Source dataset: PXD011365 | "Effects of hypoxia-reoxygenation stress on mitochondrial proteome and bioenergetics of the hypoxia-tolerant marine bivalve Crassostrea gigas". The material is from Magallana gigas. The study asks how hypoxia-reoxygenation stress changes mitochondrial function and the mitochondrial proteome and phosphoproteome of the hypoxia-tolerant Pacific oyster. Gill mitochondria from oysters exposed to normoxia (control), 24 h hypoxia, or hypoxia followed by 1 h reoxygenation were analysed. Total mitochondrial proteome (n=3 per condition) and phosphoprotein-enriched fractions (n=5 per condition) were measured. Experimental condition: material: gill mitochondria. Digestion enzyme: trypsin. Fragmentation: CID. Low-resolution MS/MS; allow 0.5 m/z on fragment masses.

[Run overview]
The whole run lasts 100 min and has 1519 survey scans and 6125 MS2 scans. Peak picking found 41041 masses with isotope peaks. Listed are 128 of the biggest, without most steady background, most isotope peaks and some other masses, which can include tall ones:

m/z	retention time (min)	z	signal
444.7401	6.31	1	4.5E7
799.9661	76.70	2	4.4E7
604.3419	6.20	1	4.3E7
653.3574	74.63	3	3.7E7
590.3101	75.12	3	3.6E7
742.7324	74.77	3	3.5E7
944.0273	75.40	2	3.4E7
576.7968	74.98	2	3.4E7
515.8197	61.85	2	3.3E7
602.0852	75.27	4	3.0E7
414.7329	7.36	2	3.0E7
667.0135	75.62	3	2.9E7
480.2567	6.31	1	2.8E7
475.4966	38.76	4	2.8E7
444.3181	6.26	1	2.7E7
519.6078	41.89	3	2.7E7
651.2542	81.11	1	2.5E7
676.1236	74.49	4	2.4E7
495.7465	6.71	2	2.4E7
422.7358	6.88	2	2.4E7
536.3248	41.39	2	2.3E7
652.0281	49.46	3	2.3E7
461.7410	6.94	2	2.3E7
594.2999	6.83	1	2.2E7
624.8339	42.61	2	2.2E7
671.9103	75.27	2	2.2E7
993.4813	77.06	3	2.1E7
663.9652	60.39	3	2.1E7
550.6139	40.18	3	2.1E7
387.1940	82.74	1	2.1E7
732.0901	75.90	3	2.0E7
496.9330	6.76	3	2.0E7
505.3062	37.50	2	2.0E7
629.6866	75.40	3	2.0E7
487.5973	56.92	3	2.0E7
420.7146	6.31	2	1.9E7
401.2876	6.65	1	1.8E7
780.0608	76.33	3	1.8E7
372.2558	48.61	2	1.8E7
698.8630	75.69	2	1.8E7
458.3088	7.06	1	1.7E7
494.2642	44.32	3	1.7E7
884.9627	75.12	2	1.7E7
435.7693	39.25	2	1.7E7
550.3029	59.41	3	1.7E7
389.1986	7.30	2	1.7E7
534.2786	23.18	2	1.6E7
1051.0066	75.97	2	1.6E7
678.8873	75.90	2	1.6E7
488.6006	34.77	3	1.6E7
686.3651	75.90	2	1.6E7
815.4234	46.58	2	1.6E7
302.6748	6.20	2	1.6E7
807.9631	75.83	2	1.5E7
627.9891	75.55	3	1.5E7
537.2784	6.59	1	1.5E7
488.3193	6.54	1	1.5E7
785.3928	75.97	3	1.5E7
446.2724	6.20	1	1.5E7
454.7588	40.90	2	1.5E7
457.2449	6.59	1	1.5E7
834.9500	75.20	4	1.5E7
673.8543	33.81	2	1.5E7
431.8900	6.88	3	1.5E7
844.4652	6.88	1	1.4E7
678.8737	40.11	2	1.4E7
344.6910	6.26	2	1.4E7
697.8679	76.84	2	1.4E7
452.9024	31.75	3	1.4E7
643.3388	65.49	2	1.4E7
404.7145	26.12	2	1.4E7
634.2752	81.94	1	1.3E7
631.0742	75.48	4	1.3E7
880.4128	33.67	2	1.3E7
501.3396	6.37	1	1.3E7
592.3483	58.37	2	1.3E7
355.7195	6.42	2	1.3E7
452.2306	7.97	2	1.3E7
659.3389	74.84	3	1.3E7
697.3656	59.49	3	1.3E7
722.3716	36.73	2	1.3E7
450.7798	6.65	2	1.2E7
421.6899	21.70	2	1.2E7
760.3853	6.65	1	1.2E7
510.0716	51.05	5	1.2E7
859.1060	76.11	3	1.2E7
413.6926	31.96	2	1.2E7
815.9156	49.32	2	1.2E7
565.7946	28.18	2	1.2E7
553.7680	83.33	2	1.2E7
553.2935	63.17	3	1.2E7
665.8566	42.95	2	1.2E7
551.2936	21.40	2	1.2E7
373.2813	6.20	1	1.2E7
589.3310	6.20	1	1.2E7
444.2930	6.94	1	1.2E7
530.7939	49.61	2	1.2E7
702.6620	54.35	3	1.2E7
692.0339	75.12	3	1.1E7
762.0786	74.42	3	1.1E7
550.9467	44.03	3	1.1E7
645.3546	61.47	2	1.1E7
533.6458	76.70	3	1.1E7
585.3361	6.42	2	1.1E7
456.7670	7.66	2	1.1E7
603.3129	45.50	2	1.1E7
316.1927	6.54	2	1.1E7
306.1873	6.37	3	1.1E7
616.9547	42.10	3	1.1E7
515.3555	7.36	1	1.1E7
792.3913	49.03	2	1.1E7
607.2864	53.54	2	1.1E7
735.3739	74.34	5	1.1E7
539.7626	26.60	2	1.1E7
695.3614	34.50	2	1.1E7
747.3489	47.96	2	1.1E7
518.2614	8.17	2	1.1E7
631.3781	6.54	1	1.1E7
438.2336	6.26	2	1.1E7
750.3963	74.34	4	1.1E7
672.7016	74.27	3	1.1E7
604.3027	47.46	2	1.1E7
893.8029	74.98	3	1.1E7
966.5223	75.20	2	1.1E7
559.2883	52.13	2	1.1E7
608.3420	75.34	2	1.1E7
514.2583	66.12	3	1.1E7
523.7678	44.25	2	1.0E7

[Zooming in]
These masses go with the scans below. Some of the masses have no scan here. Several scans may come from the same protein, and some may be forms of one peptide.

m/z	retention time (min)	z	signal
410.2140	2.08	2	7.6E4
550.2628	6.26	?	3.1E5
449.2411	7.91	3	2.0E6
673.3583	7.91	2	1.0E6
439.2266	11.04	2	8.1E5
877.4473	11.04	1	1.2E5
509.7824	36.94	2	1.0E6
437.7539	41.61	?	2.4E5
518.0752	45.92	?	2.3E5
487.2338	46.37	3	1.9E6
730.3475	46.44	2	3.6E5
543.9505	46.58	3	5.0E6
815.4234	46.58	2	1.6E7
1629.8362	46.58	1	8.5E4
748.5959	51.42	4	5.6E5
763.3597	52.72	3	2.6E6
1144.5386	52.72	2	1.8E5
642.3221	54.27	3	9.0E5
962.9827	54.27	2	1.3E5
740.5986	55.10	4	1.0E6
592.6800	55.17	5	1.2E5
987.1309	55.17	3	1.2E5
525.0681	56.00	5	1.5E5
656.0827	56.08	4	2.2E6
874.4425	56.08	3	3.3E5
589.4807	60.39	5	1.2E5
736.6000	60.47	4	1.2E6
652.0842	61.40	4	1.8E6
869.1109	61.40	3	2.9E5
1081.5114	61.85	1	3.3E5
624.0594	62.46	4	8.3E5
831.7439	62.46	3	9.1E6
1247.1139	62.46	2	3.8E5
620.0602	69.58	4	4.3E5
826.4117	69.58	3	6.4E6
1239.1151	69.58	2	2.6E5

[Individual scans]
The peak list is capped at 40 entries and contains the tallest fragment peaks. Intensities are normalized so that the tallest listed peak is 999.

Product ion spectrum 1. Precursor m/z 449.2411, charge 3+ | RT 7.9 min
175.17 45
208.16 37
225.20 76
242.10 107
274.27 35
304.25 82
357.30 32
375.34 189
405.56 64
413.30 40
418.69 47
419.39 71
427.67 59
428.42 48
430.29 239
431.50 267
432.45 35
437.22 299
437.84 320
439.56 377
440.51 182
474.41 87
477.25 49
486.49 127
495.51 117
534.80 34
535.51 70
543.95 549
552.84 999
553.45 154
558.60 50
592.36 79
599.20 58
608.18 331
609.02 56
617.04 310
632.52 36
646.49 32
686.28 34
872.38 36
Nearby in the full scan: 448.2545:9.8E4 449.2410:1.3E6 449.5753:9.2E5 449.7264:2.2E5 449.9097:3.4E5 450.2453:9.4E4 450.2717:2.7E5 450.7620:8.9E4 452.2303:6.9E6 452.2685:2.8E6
Annotation: 552.84 [y10++]; 543.95 [y10-H2O++]; 617.04 [y11++]; 375.34 [y3]; 486.49 [b9++ or y9-H2O++]; 495.51 [y9++]; 242.10 [b2]; 474.41 [y4]; 225.20 [b2-NH3]; 599.20 [b5]; 175.17 [y1]; 632.52 [y6]; 872.38 [b8]; 274.27 [y2]
Top hit: IQDNKDGTVTVR
Certainty: 0.99
Source protein: Filamin-C (CGI_10003521, K1PW06, Magallana gigas)

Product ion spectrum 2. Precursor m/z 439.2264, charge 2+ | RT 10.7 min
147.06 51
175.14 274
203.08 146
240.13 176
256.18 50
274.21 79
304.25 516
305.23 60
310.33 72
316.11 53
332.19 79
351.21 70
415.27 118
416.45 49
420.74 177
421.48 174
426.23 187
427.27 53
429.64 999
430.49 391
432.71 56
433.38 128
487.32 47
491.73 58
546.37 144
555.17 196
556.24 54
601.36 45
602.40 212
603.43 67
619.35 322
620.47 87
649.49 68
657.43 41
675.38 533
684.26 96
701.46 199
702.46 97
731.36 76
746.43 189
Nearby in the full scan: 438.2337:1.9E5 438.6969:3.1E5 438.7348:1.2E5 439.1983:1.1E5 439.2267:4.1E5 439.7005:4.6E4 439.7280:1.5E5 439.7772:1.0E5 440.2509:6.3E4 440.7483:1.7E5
Annotation: 675.38 [y6]; 304.25 [a3]; 175.14 [a2]; 746.43 [y7]; 203.08 [b2]; 546.37 [y5]; 433.38 [y4]; 415.27 [y4-H2O]; 332.19 [b3]; 731.36 [b7]; 147.06 [y1]; 657.43 [y6-H2O]
Top hit: MAELKASQ
Certainty: 0.99
Source protein: Aconitate hydratase, mitochondrial (A0A8W8JSN8, Magallana gigas)

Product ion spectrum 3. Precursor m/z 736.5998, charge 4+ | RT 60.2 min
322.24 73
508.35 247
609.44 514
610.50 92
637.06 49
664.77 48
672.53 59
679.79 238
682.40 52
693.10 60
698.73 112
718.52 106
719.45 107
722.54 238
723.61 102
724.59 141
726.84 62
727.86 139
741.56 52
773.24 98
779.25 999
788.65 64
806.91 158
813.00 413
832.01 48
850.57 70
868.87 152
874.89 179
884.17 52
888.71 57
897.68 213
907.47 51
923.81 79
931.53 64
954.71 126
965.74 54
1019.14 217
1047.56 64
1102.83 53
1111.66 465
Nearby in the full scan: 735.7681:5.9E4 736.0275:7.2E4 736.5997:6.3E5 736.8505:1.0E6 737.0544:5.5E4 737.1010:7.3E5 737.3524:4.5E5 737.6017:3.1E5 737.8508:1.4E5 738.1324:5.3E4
Annotation: 779.25 [b22+++]; 609.44 [y4]; 1111.66 [b21++]; 813.00 [b23+++]; 508.35 [y3]; 679.79 [b19+++]; 722.54 [y5]; 1019.14 [b19++]; 897.68 [b17++]; 874.89 [b24+++]; 954.71 [b18++]; 698.73 [b20+++]; 723.61 [y5 M+1]; 610.50 [y4 M+1]; 322.24 [y2]; 850.57 [y6]; 931.53 [y15++]; 788.65 [b15++]; 1047.56 [b20++]; 907.47 [y7]; 832.01 [b16++]
Top hit: ITHADGGSETIELNHSMNEGQITWFR
Certainty: 0.99
Source protein: Aconitate hydratase, mitochondrial (A0A8W8JSN8, Magallana gigas)

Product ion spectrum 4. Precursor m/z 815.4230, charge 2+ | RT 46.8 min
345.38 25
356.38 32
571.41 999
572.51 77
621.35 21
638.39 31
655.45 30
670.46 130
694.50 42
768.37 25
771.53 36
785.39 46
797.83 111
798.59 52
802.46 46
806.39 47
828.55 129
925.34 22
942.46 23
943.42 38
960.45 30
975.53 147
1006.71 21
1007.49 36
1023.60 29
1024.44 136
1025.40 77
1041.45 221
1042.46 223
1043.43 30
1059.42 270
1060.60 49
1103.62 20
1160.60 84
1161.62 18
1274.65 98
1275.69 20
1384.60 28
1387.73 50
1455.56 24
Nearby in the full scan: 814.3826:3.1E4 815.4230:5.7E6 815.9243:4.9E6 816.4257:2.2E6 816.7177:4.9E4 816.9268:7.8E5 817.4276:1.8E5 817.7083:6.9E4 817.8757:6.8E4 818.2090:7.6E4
Annotation: 571.41 [y5]; 1059.42 [b10]; 1042.46 [b10-NH3]; 1041.45 [b10-H2O]; 975.53 [y9]; 670.46 [y6]; 828.55 [y8]; 1274.65 [y12]; 1160.60 [y11]; 572.51 [y5 M+1]; 1387.73 [y13]; 1060.60 [b10 M+1]; 806.39 [precursor-H2O++]; 785.39 [b7-NH3]; 802.46 [b7]; 694.50 [y13++]; 943.42 [b9-NH3]; 771.53 [y7]; 356.38 [b3]; 638.39 [b6-NH3]; 655.45 [b6]; 1043.43 [b10-NH3 M+1]; 960.45 [b9]; 1384.60 [b13]; 345.38 [y3]; 942.46 [b9-H2O]; 1275.69 [y12 M+1]; 1103.62 [y10]; 1161.62 [y11 M+1]
Top hit: NQLNGQFGTVPEVAR
Certainty: 0.99
Source protein: Aconitate hydratase, mitochondrial (A0A8W8JSN8, Magallana gigas)

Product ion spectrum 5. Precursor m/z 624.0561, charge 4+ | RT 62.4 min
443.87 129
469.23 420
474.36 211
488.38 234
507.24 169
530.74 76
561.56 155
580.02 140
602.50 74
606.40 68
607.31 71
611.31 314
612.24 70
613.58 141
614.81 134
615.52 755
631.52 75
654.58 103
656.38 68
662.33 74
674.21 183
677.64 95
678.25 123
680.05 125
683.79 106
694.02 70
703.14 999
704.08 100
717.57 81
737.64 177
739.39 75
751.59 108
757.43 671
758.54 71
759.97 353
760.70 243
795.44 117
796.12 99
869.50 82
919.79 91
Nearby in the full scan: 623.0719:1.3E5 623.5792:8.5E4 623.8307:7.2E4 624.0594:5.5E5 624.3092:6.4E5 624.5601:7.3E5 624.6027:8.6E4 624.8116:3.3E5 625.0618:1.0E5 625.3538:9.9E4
Annotation: 703.14 [y12++]; 757.43 [b7]; 469.23 [y12+++]; 759.97 [y13++]; 474.36 [y4]; 507.24 [y13+++]; 561.56 [y9++]; 613.58 [y16+++]; 795.44 [y14++]; 654.58 [y11++]; 919.79 [y16++]; 530.74 [y14+++]; 739.39 [b7-H2O]; 602.50 [y5]; 758.54 [b7 M+1]; 694.02 [y12-H2O++]; 656.38 [b6]
Top hit: QGM[Oxidation]LPLTFANPADYDKIQPSDR
Certainty: 0.90
Source protein: Aconitate hydratase, mitochondrial (A0A8W8JSN8, Magallana gigas)

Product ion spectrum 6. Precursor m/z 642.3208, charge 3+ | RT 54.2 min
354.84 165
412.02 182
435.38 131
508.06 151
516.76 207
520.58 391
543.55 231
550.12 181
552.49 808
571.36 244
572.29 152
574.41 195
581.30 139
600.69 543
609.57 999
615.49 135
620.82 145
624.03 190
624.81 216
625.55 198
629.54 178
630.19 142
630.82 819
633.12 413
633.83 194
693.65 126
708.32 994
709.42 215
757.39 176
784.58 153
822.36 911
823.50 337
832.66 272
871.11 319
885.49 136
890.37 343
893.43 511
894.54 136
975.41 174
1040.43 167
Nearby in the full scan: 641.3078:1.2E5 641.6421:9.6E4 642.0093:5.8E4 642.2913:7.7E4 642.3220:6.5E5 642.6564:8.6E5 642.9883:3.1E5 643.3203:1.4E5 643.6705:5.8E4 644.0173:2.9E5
Annotation: 609.57 [b11++]; 708.32 [y6]; 822.36 [y7]; 552.49 [b10++]; 893.43 [y8]; 520.58 [y9++]; 890.37 [b16++]; 823.50 [y7 M+1]; 832.66 [b15++]; 571.36 [y10++]; 543.55 [b10-H2O++]; 709.42 [y6 M+1]; 516.76 [b9++]; 574.41 [b5]; 1040.43 [y9]; 354.84 [y6++]; 784.58 [b7]; 885.49 [b8]; 894.54 [y8 M+1]; 693.65 [b13++]
Top hit: KQGM[Oxidation]LPLTFANPADYDK
Certainty: 0.99
Source protein: Aconitate hydratase, mitochondrial (A0A8W8JSN8, Magallana gigas)

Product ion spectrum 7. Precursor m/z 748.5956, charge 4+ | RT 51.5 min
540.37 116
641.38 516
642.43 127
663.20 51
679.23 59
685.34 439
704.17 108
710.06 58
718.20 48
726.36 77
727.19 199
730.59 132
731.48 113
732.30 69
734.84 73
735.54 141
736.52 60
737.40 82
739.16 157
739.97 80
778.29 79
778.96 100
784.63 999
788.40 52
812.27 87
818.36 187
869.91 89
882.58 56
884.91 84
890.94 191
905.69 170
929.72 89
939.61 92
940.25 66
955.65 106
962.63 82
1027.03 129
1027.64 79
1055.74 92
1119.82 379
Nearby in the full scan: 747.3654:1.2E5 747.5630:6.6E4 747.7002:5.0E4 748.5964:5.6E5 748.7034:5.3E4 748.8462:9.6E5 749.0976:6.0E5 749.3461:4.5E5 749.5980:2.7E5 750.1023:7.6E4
Annotation: 784.63 [b22+++]; 641.38 [y4]; 685.34 [b19+++]; 1119.82 [b21++]; 890.94 [y14++ or b24+++]; 818.36 [b23+++]; 905.69 [b17++]; 1027.03 [b19++]; 642.43 [y4 M+1]; 540.37 [y3]; 704.17 [b20+++]; 955.65 [y15++]; 1055.74 [b20++]; 939.61 [y7]; 962.63 [b18++]; 737.40 [y5-NH3]; 882.58 [y6]; 788.40 [b15++]; 663.20 [b13++]
Top hit: ITHADGGSETIELNHSM[Oxidation]NEGQITW[Dioxidation]FR
Certainty: 0.35
Source protein: Aconitate hydratase, mitochondrial (A0A8W8JSN8, Magallana gigas), if the peptide is right

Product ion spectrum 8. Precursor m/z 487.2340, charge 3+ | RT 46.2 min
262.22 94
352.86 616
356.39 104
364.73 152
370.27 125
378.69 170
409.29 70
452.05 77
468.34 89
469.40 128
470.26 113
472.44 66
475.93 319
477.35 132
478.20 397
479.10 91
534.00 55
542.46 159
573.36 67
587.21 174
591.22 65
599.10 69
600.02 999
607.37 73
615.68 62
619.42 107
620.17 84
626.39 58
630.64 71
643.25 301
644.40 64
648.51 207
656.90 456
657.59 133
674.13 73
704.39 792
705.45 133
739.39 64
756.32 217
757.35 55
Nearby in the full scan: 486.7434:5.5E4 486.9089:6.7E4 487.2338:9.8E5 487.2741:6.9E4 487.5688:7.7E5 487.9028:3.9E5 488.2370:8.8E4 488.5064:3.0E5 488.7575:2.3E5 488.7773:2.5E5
Annotation: 600.02 [y10++]; 704.39 [y6]; 352.86 [y6++]; 656.90 [y11++]; 478.20 [y4]; 643.25 [b5]; 756.32 [b6]; 648.51 [b11-H2O++ or y11-NH3++]; 378.69 [b6++]; 542.46 [y9++]; 705.45 [y6 M+1]; 657.59 [b11++]; 262.22 [b2]; 479.10 [y4 M+1]; 607.37 [y5]; 409.29 [y7++]; 644.40 [b5 M+1]; 757.35 [b6 M+1]
Top hit: FNDEHIPESPFK
Certainty: 0.99
Source protein: Filamin-C (CGI_10003521, K1PW06, Magallana gigas)

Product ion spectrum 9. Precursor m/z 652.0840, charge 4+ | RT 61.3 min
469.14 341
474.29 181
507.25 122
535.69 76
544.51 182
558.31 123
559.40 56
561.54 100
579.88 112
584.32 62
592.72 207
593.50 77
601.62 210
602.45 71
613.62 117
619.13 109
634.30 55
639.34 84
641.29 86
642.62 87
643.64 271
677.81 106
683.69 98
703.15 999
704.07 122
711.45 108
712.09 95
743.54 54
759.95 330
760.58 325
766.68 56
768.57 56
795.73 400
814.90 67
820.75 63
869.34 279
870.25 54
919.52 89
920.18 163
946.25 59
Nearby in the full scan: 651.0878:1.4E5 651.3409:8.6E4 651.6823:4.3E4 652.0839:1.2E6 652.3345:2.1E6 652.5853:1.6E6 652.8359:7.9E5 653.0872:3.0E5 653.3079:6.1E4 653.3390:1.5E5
Against scan 5, the neutral mass is about 112.11 Da heavier. The peaks in common include that scan's y9++, y12++, y12+++, y13++, y13+++, y14++, y16++ and y16+++. Moved by the same mass: that scan's b6 to 768.57 (b7 here).
Annotation: 703.15 [y12++]; 795.73 [y14++]; 469.14 [y12+++]; 759.95 [y13++]; 869.34 [b8 or y15++]; 601.62 [b11++]; 544.51 [b10++]; 474.29 [y4]; 558.31 [b5]; 507.25 [y13+++]; 613.62 [y16+++]; 579.88 [y15+++]; 561.54 [y9++]; 683.69 [y18+++]; 919.52 [y16++]; 584.32 [y5-H2O]; 946.25 [b17++]; 559.40 [b5 M+1]; 768.57 [b7]
Top hit: KQGMLPLTFANPADYDKIQPSDR
Certainty: 0.99
Source protein: Aconitate hydratase, mitochondrial (A0A8W8JSN8, Magallana gigas)

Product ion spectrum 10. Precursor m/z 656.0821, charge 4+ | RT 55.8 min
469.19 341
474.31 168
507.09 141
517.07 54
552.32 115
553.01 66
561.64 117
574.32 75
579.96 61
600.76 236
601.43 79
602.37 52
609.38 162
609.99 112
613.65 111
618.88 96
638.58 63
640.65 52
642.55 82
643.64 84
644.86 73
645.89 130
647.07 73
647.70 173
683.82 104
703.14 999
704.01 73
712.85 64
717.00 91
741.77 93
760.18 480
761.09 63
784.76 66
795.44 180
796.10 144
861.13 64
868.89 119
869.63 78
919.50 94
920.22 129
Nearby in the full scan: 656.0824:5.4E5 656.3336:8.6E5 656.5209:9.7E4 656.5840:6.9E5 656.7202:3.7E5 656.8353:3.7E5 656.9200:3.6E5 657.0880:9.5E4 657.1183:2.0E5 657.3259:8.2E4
Compared with scan 9, this peptide measures about 15.99 Da heavier. The peaks in common include scan 9's y4, y12++, y12+++, y13++, y13+++, y14++ and y16++. Shifted by that mass, divided by the ion's charge: that scan's b5 to 574.32, b10++ to 552.32, b11++ to 609.38.
Annotation: 703.14 [y12++]; 760.18 [y13++]; 469.19 [y12+++]; 795.44 [y14++]; 474.31 [y4]; 609.38 [b11++]; 507.09 [y13+++]; 868.89 [y15++]; 552.32 [b10++]; 618.88 [y10++]; 919.50 [y16++]; 717.00 [b19+++]; 574.32 [b5]
Top hit: KQGM[Oxidation]LPLTFANPADYDKIQPSDR
Certainty: 0.90
Source protein: Aconitate hydratase, mitochondrial (A0A8W8JSN8, Magallana gigas)

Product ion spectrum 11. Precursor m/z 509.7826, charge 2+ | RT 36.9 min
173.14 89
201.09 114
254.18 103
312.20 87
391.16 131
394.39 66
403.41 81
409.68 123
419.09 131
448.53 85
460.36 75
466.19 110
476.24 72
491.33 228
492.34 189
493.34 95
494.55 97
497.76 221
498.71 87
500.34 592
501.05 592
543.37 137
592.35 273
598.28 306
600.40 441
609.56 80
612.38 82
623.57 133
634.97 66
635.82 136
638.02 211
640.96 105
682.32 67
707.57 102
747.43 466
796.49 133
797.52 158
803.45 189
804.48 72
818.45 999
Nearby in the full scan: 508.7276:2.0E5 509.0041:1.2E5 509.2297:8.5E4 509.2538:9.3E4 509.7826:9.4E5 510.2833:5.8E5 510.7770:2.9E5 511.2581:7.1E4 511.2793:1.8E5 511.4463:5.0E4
Annotation: 818.45 [y8]; 500.34 [precursor-H2O++]; 747.43 [y7]; 600.40 [y6]; 543.37 [y5]; 391.16 [a4]; 409.68 [y8++]; 201.09 [b2]; 254.18 [b3-H2O]; 173.14 [a2]; 612.38 [b7-H2O]; 460.36 [y9++]; 476.24 [b5]
Top hit: VTAFGPGLEK
Certainty: 0.99
Source protein: Filamin-C (CGI_10003521, K1PW06, Magallana gigas)

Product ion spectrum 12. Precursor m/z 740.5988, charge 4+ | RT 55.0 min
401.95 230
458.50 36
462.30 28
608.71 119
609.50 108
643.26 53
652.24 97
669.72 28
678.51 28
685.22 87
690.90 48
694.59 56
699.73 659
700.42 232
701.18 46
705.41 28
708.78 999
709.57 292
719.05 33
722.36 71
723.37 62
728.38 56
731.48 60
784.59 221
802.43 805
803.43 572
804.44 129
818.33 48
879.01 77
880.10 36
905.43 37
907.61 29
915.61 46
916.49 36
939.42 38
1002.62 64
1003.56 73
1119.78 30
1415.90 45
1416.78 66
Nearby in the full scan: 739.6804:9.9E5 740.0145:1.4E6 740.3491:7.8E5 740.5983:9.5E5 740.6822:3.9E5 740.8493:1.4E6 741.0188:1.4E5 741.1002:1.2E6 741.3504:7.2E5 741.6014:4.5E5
Against scan 3, the neutral mass is about 16.00 Da heavier. Recurring here: scan 3's y5 and y7. Moved by the same mass, divided by the ion's charge: scan 3's b17++ to 905.43, b19+++ to 685.22, b21++ to 1119.78, b22+++ to 784.59, y15++ to 939.42.
Annotation: 784.59 [b22+++]; 652.24 [b7]; 685.22 [b19+++]; 722.36 [y5]; 939.42 [y15++]; 905.43 [b17++]; 1119.78 [b21++]; 907.61 [y7]; 705.41 [y5-NH3]
Top hit: ITHADGGSETIELNHSM[Oxidation]NEGQITWFR
Certainty: 0.90
Source protein: Aconitate hydratase, mitochondrial (A0A8W8JSN8, Magallana gigas)

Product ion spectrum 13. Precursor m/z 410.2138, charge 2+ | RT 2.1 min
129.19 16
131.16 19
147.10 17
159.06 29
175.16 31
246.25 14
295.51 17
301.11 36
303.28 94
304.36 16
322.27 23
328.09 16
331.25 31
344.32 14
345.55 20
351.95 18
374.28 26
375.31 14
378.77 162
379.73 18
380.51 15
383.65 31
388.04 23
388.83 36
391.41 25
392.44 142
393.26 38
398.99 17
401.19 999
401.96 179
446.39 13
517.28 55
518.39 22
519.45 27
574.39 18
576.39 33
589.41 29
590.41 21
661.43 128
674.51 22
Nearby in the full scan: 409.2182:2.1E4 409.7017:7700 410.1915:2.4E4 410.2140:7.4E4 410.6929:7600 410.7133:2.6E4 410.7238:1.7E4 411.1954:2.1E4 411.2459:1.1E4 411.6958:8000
Annotation: 401.19 [precursor-H2O++]; 303.28 [y3]; 517.28 [b5]; 301.11 [b3]; 576.39 [y6]; 519.45 [y5]; 374.28 [a4]; 518.39 [b5 M+1]
Top hit: KDGTDVGK
Certainty: 0.60
Source protein: Alpha/beta hydrolase fold-3 domain-containing protein (A0A8W8K6I7, Magallana gigas), if the peptide is right

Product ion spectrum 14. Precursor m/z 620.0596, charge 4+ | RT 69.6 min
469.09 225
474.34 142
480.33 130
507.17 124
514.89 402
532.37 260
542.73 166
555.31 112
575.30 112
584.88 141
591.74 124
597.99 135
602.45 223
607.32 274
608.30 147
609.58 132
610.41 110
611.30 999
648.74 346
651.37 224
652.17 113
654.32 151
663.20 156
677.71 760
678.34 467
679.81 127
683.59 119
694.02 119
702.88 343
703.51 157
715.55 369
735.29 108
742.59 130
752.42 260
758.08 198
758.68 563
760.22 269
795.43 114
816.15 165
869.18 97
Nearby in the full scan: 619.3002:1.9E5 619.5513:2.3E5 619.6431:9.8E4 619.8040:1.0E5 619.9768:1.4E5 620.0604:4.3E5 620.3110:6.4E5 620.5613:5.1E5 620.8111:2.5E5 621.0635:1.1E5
Against scan 5, this peptide measures about 15.99 Da lighter. Recurring here: that scan's y4, y5, y12++, y13++ and y14++.
Annotation: 715.55 [y6]; 702.88 [y12++]; 760.22 [y13++]; 602.45 [y5]; 474.34 [y4]; 795.43 [y14++]; 869.18 [y15++]
Top hit: QGMLPLTFANPADYDKIQPSDR
Certainty: 0.90
Source protein: Aconitate hydratase, mitochondrial (A0A8W8JSN8, Magallana gigas)

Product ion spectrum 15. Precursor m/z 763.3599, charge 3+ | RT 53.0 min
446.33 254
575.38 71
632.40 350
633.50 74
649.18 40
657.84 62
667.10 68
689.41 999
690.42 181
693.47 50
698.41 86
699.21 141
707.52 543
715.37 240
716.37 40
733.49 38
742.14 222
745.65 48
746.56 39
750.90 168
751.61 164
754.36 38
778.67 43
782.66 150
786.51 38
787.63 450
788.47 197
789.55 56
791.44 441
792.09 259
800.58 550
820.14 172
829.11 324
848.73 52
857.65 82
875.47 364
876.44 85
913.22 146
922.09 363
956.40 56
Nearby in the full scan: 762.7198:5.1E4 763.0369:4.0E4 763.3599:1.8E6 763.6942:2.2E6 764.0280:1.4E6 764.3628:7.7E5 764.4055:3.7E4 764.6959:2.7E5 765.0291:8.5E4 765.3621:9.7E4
Annotation: 689.41 [y7]; 800.58 [b15++]; 707.52 [b13++]; 787.63 [y16++]; 791.44 [b15-H2O++]; 875.47 [y9]; 922.09 [b18++]; 632.40 [y6]; 829.11 [b16++]; 446.33 [y4]; 715.37 [b6]; 742.14 [b14-H2O++]; 788.47 [y8]; 690.42 [y7 M+1]; 820.14 [b16-H2O++]; 750.90 [b14++]; 913.22 [b18-H2O++]; 698.41 [b13-H2O++]; 876.44 [y9 M+1]; 857.65 [b17++]; 633.50 [y6 M+1]; 575.38 [y5]; 667.10 [y13++]; 956.40 [b9]; 789.55 [y8 M+1]; 716.37 [b6 M+1]
Top hit: FSDEHVPGSPFNVSVGGEPSSR
Certainty: 0.90
Source protein: Filamin-C (CGI_10003521, K1PW06, Magallana gigas)

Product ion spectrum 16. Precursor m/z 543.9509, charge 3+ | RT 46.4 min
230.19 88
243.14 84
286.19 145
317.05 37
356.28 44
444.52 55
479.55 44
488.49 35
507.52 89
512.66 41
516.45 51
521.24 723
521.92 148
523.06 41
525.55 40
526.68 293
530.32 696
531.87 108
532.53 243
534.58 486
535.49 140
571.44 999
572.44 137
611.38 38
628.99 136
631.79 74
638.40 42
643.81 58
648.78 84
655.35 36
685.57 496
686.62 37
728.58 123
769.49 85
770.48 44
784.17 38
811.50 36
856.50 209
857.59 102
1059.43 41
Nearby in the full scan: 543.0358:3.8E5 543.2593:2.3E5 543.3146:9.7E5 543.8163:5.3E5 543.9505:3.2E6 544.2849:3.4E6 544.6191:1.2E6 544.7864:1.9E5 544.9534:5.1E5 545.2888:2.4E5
The same neutral mass as scan 4, in a different charge state and at about the same time. Recurring here: scan 4's b3, b6, b10 and y5.
Annotation: 571.44 [y5]; 521.24 [b10-H2O++]; 530.32 [b10++]; 685.57 [y13-H2O++]; 286.19 [y5++]; 572.44 [y5 M+1]; 628.99 [y12-H2O++]; 728.58 [b14++]; 243.14 [b2]; 356.28 [b3]; 1059.43 [b10]; 655.35 [b6]; 811.50 [y8-NH3]; 488.49 [y9++]
Top hit: NQLNGQFGTVPEVAR
Certainty: 0.90
Source protein: Aconitate hydratase, mitochondrial (A0A8W8JSN8, Magallana gigas)

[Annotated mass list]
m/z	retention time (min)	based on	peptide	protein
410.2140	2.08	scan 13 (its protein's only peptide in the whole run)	KDGTDVGK (uncertain)	Alpha/beta hydrolase fold-3 domain-containing protein (A0A8W8K6I7), if the peptide is right (rests on one peptide)
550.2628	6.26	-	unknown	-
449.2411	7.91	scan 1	IQDNKDGTVTVR	Filamin-C (K1PW06)
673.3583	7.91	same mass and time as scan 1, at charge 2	IQDNKDGTVTVR	Filamin-C (K1PW06)
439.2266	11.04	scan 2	MAELKASQ	Aconitate hydratase, mitochondrial (A0A8W8JSN8)
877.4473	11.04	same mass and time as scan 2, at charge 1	MAELKASQ	Aconitate hydratase, mitochondrial (A0A8W8JSN8)
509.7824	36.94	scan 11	VTAFGPGLEK	Filamin-C (K1PW06)
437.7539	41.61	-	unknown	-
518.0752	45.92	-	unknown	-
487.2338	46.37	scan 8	FNDEHIPESPFK	Filamin-C (K1PW06)
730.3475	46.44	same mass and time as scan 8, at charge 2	FNDEHIPESPFK	Filamin-C (K1PW06)
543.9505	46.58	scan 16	NQLNGQFGTVPEVAR	Aconitate hydratase, mitochondrial (A0A8W8JSN8)
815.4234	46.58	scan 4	NQLNGQFGTVPEVAR	Aconitate hydratase, mitochondrial (A0A8W8JSN8)
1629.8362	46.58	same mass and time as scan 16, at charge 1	NQLNGQFGTVPEVAR	Aconitate hydratase, mitochondrial (A0A8W8JSN8)
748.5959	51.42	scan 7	ITHADGGSETIELNHSM[Oxidation]NEGQITW[Dioxidation]FR (only a guess)	Aconitate hydratase, mitochondrial (A0A8W8JSN8), if the peptide is right
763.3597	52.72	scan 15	FSDEHVPGSPFNVSVGGEPSSR	Filamin-C (K1PW06)
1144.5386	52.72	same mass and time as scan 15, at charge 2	FSDEHVPGSPFNVSVGGEPSSR	Filamin-C (K1PW06)
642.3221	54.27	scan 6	KQGM[Oxidation]LPLTFANPADYDK	Aconitate hydratase, mitochondrial (A0A8W8JSN8)
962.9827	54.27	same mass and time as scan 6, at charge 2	KQGM[Oxidation]LPLTFANPADYDK	Aconitate hydratase, mitochondrial (A0A8W8JSN8)
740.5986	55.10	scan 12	ITHADGGSETIELNHSM[Oxidation]NEGQITWFR	Aconitate hydratase, mitochondrial (A0A8W8JSN8)
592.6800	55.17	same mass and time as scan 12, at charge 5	ITHADGGSETIELNHSM[Oxidation]NEGQITWFR	Aconitate hydratase, mitochondrial (A0A8W8JSN8)
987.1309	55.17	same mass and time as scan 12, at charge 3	ITHADGGSETIELNHSM[Oxidation]NEGQITWFR	Aconitate hydratase, mitochondrial (A0A8W8JSN8)
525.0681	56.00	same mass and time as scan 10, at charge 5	KQGM[Oxidation]LPLTFANPADYDKIQPSDR	Aconitate hydratase, mitochondrial (A0A8W8JSN8)
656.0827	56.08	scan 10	KQGM[Oxidation]LPLTFANPADYDKIQPSDR	Aconitate hydratase, mitochondrial (A0A8W8JSN8)
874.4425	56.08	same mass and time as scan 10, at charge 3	KQGM[Oxidation]LPLTFANPADYDKIQPSDR	Aconitate hydratase, mitochondrial (A0A8W8JSN8)
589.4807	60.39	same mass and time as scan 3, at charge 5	ITHADGGSETIELNHSMNEGQITWFR	Aconitate hydratase, mitochondrial (A0A8W8JSN8)
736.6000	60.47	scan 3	ITHADGGSETIELNHSMNEGQITWFR	Aconitate hydratase, mitochondrial (A0A8W8JSN8)
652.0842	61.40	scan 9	KQGMLPLTFANPADYDKIQPSDR	Aconitate hydratase, mitochondrial (A0A8W8JSN8)
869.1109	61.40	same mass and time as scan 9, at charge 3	KQGMLPLTFANPADYDKIQPSDR	Aconitate hydratase, mitochondrial (A0A8W8JSN8)
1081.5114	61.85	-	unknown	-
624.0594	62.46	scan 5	QGM[Oxidation]LPLTFANPADYDKIQPSDR	Aconitate hydratase, mitochondrial (A0A8W8JSN8)
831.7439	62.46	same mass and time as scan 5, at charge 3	QGM[Oxidation]LPLTFANPADYDKIQPSDR	Aconitate hydratase, mitochondrial (A0A8W8JSN8)
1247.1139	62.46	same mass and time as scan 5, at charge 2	QGM[Oxidation]LPLTFANPADYDKIQPSDR	Aconitate hydratase, mitochondrial (A0A8W8JSN8)
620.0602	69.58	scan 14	QGMLPLTFANPADYDKIQPSDR	Aconitate hydratase, mitochondrial (A0A8W8JSN8)
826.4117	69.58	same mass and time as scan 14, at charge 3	QGMLPLTFANPADYDKIQPSDR	Aconitate hydratase, mitochondrial (A0A8W8JSN8)
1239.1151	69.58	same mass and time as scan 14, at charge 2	QGMLPLTFANPADYDKIQPSDR	Aconitate hydratase, mitochondrial (A0A8W8JSN8)

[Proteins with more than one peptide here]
- Scans 1, 8, 11 and 15: 4 peptides of Filamin-C (CGI_10003521, K1PW06, Magallana gigas). These scans cover residues 741-750, 2173-2184, 2473-2494 and 2684-2695 of its 3016 residues.
- Scans 2, 3, 4, 5, 6, 9, 10, 12, 14 and 16: 6 peptides of Aconitate hydratase, mitochondrial (A0A8W8JSN8, Magallana gigas). These scans cover residues 635-649, 702-724, 743-768 and 776-783 of its 783 residues. Scan 7 may belong here too.